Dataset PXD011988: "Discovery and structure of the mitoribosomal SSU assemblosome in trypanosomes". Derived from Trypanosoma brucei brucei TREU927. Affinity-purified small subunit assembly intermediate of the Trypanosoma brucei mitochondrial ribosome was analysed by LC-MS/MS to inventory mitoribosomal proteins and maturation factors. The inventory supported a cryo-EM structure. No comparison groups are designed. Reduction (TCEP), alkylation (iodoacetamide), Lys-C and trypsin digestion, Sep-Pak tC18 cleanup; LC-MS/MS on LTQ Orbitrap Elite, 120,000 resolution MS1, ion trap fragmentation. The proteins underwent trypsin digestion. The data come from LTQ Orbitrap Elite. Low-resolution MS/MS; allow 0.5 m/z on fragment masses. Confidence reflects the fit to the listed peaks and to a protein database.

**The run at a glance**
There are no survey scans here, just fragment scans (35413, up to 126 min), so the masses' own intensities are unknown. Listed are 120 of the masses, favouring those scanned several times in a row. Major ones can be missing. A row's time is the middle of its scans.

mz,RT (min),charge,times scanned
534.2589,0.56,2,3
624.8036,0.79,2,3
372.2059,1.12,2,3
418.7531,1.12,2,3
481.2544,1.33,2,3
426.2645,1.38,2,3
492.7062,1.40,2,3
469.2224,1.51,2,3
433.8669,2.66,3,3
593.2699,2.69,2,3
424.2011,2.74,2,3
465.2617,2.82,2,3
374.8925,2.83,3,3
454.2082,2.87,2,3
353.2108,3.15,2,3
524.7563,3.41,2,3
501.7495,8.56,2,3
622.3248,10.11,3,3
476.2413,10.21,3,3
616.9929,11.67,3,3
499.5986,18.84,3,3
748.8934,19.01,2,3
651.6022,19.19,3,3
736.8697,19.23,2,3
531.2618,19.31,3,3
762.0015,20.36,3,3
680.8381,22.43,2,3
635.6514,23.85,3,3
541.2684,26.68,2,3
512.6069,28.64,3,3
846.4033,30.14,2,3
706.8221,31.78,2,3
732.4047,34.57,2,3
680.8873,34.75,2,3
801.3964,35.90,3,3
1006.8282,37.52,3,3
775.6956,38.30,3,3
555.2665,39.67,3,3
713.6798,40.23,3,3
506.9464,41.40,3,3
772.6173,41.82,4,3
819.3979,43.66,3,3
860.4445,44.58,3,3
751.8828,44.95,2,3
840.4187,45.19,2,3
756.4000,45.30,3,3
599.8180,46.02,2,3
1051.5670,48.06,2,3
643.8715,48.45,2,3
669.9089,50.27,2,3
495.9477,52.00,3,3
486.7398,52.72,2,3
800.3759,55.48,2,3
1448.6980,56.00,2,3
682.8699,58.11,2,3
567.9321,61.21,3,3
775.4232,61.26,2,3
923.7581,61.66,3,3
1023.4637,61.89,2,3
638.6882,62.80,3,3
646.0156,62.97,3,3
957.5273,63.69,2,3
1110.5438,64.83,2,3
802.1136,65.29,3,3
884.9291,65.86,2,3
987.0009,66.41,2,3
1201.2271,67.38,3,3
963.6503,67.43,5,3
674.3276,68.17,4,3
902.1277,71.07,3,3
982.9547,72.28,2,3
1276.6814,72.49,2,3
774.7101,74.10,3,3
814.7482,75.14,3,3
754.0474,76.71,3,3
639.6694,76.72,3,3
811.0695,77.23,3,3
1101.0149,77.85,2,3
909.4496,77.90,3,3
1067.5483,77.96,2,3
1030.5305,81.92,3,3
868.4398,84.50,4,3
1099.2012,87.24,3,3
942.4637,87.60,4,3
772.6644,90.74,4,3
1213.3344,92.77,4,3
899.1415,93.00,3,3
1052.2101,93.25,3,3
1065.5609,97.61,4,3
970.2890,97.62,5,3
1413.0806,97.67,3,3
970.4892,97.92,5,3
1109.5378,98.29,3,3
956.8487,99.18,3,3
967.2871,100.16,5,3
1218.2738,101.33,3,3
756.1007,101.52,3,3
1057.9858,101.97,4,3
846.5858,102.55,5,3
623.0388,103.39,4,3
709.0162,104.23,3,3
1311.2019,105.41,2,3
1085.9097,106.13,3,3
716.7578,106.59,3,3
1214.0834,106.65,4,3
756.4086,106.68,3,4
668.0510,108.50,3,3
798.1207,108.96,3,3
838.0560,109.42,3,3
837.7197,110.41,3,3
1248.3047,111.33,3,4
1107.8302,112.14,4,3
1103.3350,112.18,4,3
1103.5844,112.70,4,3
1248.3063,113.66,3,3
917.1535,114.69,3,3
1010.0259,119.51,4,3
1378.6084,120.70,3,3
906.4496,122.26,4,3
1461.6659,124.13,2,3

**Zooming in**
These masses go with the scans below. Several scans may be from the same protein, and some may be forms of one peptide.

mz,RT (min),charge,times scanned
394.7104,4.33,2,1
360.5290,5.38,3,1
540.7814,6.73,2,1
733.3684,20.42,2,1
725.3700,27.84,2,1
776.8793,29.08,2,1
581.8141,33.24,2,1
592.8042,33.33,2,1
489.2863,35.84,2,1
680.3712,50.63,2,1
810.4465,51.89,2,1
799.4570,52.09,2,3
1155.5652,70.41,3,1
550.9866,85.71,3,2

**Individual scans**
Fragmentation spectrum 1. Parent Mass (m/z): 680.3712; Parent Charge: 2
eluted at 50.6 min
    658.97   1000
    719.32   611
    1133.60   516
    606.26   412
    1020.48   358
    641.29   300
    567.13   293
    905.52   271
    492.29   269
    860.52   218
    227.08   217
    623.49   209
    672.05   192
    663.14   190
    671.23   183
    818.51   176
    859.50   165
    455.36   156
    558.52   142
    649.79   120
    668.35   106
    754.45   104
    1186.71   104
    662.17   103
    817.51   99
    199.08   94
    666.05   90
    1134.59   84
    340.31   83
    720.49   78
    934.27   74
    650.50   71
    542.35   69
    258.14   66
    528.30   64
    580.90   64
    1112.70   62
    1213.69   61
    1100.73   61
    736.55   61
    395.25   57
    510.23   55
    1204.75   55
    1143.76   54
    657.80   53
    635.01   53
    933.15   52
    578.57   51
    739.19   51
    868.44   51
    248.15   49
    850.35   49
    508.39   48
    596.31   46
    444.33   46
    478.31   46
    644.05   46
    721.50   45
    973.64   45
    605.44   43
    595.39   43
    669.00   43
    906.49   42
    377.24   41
Identified fragments: 719.32 y6, 1133.60 y10, 606.26 y5, 1020.48 y9, 641.29 b6, 905.52 y8, 492.29 y4, 227.08 b2, 623.49 b6-18, 671.23 precursor-18^2, 818.51 y7, 455.36 b4, 558.52 y10-18^2, 754.45 b7, 199.08 a2, 1134.59 y10+i, 340.31 b3, 720.49 y6+i, 542.35 b5, 1112.70 b10, 1213.69 b11, 736.55 b7-18, 868.44 b8, 248.15 y2, 906.49 y8+i, 377.24 y3
Top candidate: LLLDSVLNN(deam)ETK
Assignment confidence: 0.95
Protein: Large ribosomal subunit protein uL23m (Tb11.03.0260, Q387G3)

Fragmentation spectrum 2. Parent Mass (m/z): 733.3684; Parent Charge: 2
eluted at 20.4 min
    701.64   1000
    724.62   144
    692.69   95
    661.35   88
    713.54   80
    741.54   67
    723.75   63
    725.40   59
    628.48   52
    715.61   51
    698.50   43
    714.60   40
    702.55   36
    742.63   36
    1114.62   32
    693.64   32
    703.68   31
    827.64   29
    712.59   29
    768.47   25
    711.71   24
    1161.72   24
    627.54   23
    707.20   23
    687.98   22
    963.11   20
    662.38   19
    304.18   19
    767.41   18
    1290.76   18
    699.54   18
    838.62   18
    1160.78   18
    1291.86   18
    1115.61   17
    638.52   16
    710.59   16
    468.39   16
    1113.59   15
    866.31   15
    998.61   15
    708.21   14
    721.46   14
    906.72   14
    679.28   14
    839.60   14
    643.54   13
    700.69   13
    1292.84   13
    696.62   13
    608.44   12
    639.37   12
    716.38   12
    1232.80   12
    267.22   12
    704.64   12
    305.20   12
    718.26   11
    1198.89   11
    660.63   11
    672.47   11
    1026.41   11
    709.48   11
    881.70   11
Identified fragments: 724.62 precursor-18^2, 713.54 a6, 741.54 b6, 742.63 b6+i
Top candidate: RPVFQIPC(cam)SM(ox)SK
Assignment confidence: 0.99
Protein: Large ribosomal subunit protein uL23m (Tb11.03.0260, Q387G3)

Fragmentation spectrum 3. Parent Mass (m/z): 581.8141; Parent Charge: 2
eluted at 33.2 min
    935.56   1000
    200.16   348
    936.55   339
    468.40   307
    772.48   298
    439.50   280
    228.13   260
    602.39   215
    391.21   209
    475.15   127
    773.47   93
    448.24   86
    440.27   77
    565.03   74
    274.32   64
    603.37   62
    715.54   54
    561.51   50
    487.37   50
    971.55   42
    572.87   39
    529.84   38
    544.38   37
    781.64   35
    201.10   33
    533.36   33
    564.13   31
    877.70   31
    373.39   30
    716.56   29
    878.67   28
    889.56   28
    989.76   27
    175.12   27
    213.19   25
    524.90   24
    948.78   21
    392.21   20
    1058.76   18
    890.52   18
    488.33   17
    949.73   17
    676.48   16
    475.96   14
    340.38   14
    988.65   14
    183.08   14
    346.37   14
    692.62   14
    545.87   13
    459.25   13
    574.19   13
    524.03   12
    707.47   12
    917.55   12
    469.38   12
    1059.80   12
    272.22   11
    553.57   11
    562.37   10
Identified fragments: 935.56 y8, 200.16 a2, 936.55 y8+i, 468.40 y8^2, 772.48 y7, 228.13 b2, 602.39 y5, 391.21 b3, 773.47 y7+i, 448.24 b4, 274.32 y2, 603.37 y5+i, 715.54 y6, 487.37 y4, 971.55 b9-17, 572.87 precursor-18^2, 544.38 b5-17, 533.36 a5, 716.56 y6+i, 889.56 b8, 175.12 y1, 524.90 y9^2, 392.21 b3+i, 890.52 b8+i, 488.33 y4+i
Top candidate: NIYGIDNVVR
Assignment confidence: 0.99
Protein: Large ribosomal subunit protein uL23m (Tb11.03.0260, Q387G3)

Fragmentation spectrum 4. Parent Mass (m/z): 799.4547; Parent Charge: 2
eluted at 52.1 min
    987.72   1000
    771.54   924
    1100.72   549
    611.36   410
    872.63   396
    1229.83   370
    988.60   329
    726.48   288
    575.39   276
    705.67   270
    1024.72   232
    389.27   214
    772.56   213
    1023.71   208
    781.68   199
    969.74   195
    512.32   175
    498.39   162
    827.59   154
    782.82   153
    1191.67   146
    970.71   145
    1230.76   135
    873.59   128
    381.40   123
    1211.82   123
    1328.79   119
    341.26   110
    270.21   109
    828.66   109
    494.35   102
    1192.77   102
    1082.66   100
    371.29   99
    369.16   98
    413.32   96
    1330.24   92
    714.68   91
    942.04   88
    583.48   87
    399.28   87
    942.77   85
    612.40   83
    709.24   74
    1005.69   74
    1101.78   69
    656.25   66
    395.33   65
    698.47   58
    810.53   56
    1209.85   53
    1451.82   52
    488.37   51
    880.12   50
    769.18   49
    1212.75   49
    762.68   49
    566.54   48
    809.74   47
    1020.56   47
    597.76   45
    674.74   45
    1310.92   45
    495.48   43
Identified fragments: 987.72 y9, 771.54 y7, 1100.72 y10, 611.36 b6, 872.63 y8, 1229.83 y11, 988.60 y9+i, 726.48 b7, 575.39 y5, 705.67 y13-18^2, 389.27 y3, 772.56 y7+i, 1023.71 b10, 498.39 b5, 827.59 b8, 1191.67 b12-18, 1230.76 y11+i, 873.59 y8+i, 1211.82 y11-18, 1328.79 y12, 341.26 a4, 270.21 b3, 494.35 y9^2, 1192.77 b12-18+i, 1082.66 y10-18 or a11, 371.29 y3-18, 714.68 y13^2, 583.48 a6, 612.40 b6+i, 1005.69 b10-18, 1101.78 y10+i, 698.47 a7, 810.53 b8-17, 1209.85 b12, 1451.82 b14, 488.37 y4
Top candidate: VAVVELDTPVSVELK
Assignment confidence: 0.99
Protein: Large ribosomal subunit protein uL23m (Tb11.03.0260, Q387G3)

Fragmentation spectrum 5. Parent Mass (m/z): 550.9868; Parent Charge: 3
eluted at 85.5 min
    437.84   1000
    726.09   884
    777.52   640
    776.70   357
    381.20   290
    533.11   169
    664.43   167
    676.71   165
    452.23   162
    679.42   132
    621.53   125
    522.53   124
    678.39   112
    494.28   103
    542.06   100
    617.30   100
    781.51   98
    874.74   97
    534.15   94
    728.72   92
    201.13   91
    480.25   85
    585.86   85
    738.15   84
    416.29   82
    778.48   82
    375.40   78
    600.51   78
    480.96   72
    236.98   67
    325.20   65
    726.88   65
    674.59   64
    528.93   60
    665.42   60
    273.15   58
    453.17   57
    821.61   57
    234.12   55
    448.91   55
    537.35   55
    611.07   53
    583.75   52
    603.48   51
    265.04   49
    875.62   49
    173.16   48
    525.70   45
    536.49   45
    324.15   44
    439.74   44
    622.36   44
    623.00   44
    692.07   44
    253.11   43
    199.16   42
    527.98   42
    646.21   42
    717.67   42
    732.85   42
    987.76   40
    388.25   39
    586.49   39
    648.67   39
Identified fragments: no assignments
Top candidate: no peptide assigned

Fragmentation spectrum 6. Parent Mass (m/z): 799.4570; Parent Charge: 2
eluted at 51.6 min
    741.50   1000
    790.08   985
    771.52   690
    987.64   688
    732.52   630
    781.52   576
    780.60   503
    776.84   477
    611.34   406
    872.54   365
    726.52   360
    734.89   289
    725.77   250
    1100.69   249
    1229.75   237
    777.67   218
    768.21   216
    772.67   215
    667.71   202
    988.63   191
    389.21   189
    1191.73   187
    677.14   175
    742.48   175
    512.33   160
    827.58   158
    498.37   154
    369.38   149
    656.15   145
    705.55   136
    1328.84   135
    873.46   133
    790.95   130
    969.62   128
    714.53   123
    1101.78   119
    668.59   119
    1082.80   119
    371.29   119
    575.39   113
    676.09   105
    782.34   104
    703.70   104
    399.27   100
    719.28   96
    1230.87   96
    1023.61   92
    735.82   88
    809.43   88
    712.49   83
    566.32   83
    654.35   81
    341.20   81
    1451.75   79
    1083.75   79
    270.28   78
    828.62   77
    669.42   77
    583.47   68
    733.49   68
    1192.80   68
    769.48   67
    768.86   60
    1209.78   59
Same precursor as scan 4. Recurring here: that scan's y5, y7, y8, y9, y10, y11, y12 and y13^2.
Identified fragments: 790.08 precursor-18^2, 771.52 y7, 987.64 y9, 611.34 b6, 872.54 y8, 726.52 b7, 1100.69 y10, 1229.75 y11, 772.67 y7+i, 988.63 y9+i, 389.21 y3, 1191.73 b12-18, 827.58 b8, 498.37 b5, 369.38 b4, 1328.84 y12, 873.46 y8+i, 969.62 y9-18, 714.53 y13^2, 1101.78 y10+i, 371.29 y3-18, 575.39 y5, 1230.87 y11+i, 1023.61 b10, 809.43 b8-18, 1451.75 b14, 270.28 b3, 828.62 b8+i, 583.47 a6, 1192.80 b12-18+i, 1209.78 b12
Top candidate: VAVVELDTPVSVELK
Assignment confidence: 0.99
Protein: Large ribosomal subunit protein uL23m (Tb11.03.0260, Q387G3)

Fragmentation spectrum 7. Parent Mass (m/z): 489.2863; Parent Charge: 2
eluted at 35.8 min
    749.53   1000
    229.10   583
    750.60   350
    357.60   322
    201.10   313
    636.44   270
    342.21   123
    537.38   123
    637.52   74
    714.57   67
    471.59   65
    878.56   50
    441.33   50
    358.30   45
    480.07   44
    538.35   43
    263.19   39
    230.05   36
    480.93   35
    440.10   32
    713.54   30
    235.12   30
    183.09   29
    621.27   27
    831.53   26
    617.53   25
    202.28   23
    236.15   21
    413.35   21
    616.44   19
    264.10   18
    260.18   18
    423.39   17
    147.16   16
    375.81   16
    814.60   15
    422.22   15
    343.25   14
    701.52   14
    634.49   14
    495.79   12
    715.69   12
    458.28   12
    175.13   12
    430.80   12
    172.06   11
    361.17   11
Identified fragments: 749.53 y6, 229.10 b2, 750.60 y6+i, 201.10 a2, 636.44 y5, 342.21 b3, 537.38 y4, 637.52 y5+i, 878.56 y7, 441.33 b4, 831.53 b7, 413.35 a4, 147.16 y1
Top candidate: VELVNYLK
Assignment confidence: 0.99
Protein: Large ribosomal subunit protein uL23m (Tb11.03.0260, Q387G3)

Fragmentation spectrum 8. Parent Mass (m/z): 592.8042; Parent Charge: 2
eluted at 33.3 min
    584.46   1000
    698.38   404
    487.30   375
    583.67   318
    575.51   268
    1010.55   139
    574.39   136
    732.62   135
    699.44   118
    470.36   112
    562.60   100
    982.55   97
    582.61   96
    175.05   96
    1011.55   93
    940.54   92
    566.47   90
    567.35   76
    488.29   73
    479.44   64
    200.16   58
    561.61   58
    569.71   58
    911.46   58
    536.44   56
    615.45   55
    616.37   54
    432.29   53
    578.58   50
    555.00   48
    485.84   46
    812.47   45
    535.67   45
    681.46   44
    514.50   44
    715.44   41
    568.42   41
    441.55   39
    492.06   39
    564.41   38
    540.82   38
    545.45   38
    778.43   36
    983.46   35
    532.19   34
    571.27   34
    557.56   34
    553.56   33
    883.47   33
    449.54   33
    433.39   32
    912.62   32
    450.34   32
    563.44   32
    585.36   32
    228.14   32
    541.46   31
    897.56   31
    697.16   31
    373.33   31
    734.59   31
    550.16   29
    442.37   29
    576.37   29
Relative to scan 3, this peptide measures about 21.98 Da heavier. The peaks in common include that scan's b2, y1 and y4. Shifted by that mass: that scan's b8 to 911.46.
Identified fragments: 698.38 b6, 487.30 y4, 583.67 precursor-18^2, 1010.55 b9, 699.44 b6+i, 470.36 y4-17, 982.55 a9, 175.05 y1, 1011.55 b9+i, 940.54 y8-17, 488.29 y4+i, 200.16 a2, 911.46 b8, 812.47 b7, 883.47 a8, 912.62 b8+i, 228.14 b2, 373.33 y3
Top candidate: NIYGIDNVVR with a sodium ion in place of a proton (+21.982 Da) (unlocalised)
Assignment confidence: 0.90
Protein: Large ribosomal subunit protein uL23m (Tb11.03.0260, Q387G3)

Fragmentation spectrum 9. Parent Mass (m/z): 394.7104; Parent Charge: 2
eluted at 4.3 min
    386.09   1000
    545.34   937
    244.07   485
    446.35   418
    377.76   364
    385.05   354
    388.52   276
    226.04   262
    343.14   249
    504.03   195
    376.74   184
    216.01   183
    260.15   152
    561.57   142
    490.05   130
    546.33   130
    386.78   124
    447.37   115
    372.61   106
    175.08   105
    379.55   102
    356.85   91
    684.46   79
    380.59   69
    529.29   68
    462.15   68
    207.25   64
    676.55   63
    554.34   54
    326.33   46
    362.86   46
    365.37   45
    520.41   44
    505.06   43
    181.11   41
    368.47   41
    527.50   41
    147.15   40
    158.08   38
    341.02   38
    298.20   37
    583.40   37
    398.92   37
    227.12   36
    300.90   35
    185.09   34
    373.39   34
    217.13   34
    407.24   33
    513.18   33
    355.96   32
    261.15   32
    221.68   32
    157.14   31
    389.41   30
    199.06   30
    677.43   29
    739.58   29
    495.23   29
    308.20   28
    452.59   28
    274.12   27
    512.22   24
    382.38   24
Identified fragments: 386.09 precursor-18^2, 545.34 y5, 244.07 b2, 446.35 y4, 226.04 b2-18, 343.14 b3, 216.01 a2, 260.15 y2, 546.33 y5+i, 447.37 y4+i, 529.29 b5, 147.15 y1, 512.22 b5-17
Top candidate: NEVGEIK
Assignment confidence: 0.98
Protein: Large ribosomal subunit protein uL23m (Tb11.03.0260, Q387G3)

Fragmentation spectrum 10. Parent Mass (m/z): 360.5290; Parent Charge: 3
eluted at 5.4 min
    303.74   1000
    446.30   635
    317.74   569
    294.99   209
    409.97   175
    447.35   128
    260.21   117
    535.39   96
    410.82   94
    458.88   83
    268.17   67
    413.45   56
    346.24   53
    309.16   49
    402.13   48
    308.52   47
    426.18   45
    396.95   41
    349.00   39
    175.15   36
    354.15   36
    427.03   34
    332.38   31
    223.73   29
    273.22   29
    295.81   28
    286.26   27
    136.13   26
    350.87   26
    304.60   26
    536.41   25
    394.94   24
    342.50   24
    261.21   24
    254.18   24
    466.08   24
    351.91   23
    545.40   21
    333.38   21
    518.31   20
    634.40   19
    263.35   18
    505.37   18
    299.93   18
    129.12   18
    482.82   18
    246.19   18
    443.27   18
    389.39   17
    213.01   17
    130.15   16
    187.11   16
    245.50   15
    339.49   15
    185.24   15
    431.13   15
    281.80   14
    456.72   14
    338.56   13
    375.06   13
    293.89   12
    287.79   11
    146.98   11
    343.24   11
Against scan 9, this peptide measures about 291.16 Da heavier. Shared peaks include scan 9's y2, y4 and y5. Shifted by that mass: scan 9's b2 to 535.39 (b4 here).
Identified fragments: 446.30 y4, 317.74 b5^2, 447.35 y4+i, 260.21 y2, 535.39 b4, 268.17 b4^2, 346.24 b6^2, 223.73 y4^2, 273.22 y5^2, 536.41 b4+i, 394.94 y7^2, 545.40 y5
Top candidate: YKNEVGEIK
Assignment confidence: 0.99
Protein: Large ribosomal subunit protein uL23m (Tb11.03.0260, Q387G3)

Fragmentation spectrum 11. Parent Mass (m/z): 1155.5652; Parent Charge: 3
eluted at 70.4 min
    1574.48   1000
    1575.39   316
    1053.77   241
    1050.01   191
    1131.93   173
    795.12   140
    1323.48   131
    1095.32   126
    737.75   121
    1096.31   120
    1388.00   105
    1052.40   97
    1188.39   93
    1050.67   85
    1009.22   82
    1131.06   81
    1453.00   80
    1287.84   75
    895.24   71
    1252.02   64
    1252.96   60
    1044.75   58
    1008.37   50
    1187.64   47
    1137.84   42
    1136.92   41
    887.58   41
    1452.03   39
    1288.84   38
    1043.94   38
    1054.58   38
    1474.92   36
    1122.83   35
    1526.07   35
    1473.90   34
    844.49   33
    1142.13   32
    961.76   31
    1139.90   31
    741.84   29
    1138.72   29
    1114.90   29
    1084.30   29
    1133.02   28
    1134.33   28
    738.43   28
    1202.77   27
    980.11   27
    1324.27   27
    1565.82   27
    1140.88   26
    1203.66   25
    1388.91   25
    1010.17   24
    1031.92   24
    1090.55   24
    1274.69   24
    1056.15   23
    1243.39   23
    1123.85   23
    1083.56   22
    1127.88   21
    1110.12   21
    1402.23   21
Identified fragments: no assignments
Top candidate: unassigned

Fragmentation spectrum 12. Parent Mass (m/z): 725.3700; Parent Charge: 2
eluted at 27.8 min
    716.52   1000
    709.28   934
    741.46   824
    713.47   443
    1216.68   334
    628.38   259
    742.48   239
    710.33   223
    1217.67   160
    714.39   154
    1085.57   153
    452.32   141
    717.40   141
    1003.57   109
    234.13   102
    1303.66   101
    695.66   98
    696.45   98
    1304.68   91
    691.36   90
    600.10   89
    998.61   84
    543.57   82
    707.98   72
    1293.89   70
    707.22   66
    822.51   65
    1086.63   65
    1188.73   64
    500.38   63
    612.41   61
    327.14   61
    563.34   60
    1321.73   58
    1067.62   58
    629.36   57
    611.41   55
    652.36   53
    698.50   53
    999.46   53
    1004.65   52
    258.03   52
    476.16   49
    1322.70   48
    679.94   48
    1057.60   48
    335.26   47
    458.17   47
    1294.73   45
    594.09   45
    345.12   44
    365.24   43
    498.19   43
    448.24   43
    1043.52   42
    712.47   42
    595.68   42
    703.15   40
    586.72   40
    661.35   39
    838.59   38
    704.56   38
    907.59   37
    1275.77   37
Identified fragments: 716.52 precursor-18^2, 709.28 y6, 741.46 b6, 713.47 a6, 1216.68 b10, 628.38 b5, 742.48 b6+i, 710.33 y6+i, 1217.67 b10+i, 1085.57 b9, 452.32 y4, 234.13 y2, 1303.66 b11, 1304.68 b11+i, 691.36 y6-18, 998.61 b8, 543.57 b9^2, 822.51 y7, 1086.63 b9+i, 500.38 b4, 612.41 y5, 1067.62 b9-18, 629.36 b5+i, 611.41 b5-17, 999.46 b8+i, 1057.60 a9, 335.26 b3-18, 365.24 y3, 838.59 b7
Top candidate: RPVFQIPC(cam)SMSK
Assignment confidence: 0.99
Protein: Large ribosomal subunit protein uL23m (Tb11.03.0260, Q387G3)

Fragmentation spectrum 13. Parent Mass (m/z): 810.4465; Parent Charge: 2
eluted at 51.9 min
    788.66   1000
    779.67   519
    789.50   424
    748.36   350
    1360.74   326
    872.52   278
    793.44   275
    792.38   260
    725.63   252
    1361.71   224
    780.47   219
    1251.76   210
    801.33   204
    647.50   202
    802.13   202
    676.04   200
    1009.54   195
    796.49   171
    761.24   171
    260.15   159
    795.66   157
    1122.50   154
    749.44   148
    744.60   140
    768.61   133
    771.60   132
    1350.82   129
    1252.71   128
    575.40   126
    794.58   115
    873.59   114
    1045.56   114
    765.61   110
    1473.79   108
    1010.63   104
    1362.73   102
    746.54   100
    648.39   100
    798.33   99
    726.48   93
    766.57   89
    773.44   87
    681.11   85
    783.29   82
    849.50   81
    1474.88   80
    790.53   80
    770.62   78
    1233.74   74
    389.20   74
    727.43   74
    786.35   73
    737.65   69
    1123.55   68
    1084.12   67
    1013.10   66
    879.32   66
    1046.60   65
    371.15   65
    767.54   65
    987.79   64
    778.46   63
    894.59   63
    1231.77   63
Relative to scan 6, the neutral mass is about 21.98 Da heavier. Shared peaks include that scan's y3, y5, y7 and y8. Shifted by that mass: scan 6's b7 to 748.36, b8 to 849.50, b10 to 1045.56, b12 to 1231.77, b14 to 1473.79.
Identified fragments: 748.36 b7, 1360.74 b13, 872.52 y8, 725.63 y13^2, 1361.71 b13+i, 1251.76 y11, 801.33 precursor-18^2, 676.04 y12^2, 1009.54 y9, 260.15 y2, 1122.50 y10, 749.44 b7+i, 771.60 y7, 1350.82 y12, 1252.71 y11+i, 575.40 y5, 873.59 y8+i, 1045.56 b10, 1473.79 b14, 1010.63 y9+i, 849.50 b8, 1474.88 b14+i, 1233.74 y11-18, 389.20 y3, 1123.55 y10+i, 1046.60 b10+i, 371.15 y3-18, 1231.77 b12
Top candidate: VAVVELDTPVSVELK + a sodium ion in place of a proton (+21.982 Da) (site open)
Assignment confidence: 0.90
Protein: Large ribosomal subunit protein uL23m (Tb11.03.0260, Q387G3)

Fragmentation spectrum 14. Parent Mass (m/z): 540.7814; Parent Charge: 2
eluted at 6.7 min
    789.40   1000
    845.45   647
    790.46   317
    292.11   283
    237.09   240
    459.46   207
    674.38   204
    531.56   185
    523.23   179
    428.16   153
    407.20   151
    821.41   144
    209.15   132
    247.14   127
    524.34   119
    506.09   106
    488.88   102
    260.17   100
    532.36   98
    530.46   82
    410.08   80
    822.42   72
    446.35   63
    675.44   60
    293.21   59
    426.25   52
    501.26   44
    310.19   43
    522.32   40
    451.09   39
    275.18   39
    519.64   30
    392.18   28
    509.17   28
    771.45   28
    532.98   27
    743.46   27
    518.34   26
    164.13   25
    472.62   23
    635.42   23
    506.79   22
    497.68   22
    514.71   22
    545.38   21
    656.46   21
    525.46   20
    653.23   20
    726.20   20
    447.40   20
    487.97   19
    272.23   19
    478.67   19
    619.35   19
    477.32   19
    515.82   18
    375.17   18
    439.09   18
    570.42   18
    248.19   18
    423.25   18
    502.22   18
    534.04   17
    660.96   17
Against scan 10, the neutral mass is about 0.98 Da heavier. Recurring here: scan 10's y2, y4 and y5.
Identified fragments: 789.40 y7, 790.46 y7+i, 292.11 b2, 459.46 y8^2, 674.38 y6, 428.16 y4-18, 407.20 b3, 821.41 b7, 260.17 y2, 822.42 b7+i, 446.35 y4, 275.18 b2-17, 771.45 y7-18, 518.34 b4-18, 635.42 b5, 545.38 y5, 656.46 y6-18, 447.40 y4+i
Top candidate: YKN(deam)EVGEIK
Assignment confidence: 0.99
Protein: Large ribosomal subunit protein uL23m (Tb11.03.0260, Q387G3)

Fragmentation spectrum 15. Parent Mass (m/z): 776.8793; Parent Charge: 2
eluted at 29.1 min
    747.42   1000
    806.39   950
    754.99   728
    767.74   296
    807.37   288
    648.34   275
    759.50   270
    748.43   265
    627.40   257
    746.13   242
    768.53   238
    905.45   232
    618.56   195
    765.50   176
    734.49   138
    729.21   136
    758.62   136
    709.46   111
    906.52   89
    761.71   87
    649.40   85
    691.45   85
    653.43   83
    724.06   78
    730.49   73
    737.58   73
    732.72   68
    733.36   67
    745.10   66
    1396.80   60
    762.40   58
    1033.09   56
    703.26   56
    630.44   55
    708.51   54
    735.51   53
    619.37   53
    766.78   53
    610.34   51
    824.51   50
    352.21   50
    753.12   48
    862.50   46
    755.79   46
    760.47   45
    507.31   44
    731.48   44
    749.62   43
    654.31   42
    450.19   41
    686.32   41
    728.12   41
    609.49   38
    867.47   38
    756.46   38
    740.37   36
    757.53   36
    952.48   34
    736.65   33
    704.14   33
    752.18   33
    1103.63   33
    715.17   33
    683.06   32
Identified fragments: no assignments
Top candidate: no reliable match

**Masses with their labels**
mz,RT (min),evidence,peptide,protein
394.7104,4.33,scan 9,NEVGEIK,Large ribosomal subunit protein uL23m (Q387G3)
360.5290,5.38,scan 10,YKNEVGEIK,Large ribosomal subunit protein uL23m (Q387G3)
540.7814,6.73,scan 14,YKN(deam)EVGEIK,Large ribosomal subunit protein uL23m (Q387G3)
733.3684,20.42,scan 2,RPVFQIPC(cam)SM(ox)SK,Large ribosomal subunit protein uL23m (Q387G3)
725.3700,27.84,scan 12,RPVFQIPC(cam)SMSK,Large ribosomal subunit protein uL23m (Q387G3)
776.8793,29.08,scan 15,unlabelled,-
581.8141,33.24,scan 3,NIYGIDNVVR,Large ribosomal subunit protein uL23m (Q387G3)
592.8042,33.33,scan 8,"NIYGIDNVVR and a sodium ion in place of a proton (+21.982 Da), position not fixed by the fragments",Large ribosomal subunit protein uL23m (Q387G3)
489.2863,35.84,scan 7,VELVNYLK,Large ribosomal subunit protein uL23m (Q387G3)
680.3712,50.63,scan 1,LLLDSVLNN(deam)ETK,Large ribosomal subunit protein uL23m (Q387G3)
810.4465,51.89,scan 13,VAVVELDTPVSVELK + a sodium ion in place of a proton (+21.982 Da) (site open),Large ribosomal subunit protein uL23m (Q387G3)
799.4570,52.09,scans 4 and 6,VAVVELDTPVSVELK,Large ribosomal subunit protein uL23m (Q387G3)
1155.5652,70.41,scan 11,unlabelled,-
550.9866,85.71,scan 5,unlabelled,-

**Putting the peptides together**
- Scans 1, 2, 3, 4, 6, 7, 8, 9, 10, 12, 13 and 14: 7 peptides of Large ribosomal subunit protein uL23m (Tb11.03.0260, Q387G3). These scans cover residues 146-187, 198-206 and 213-227 of its 246 residues.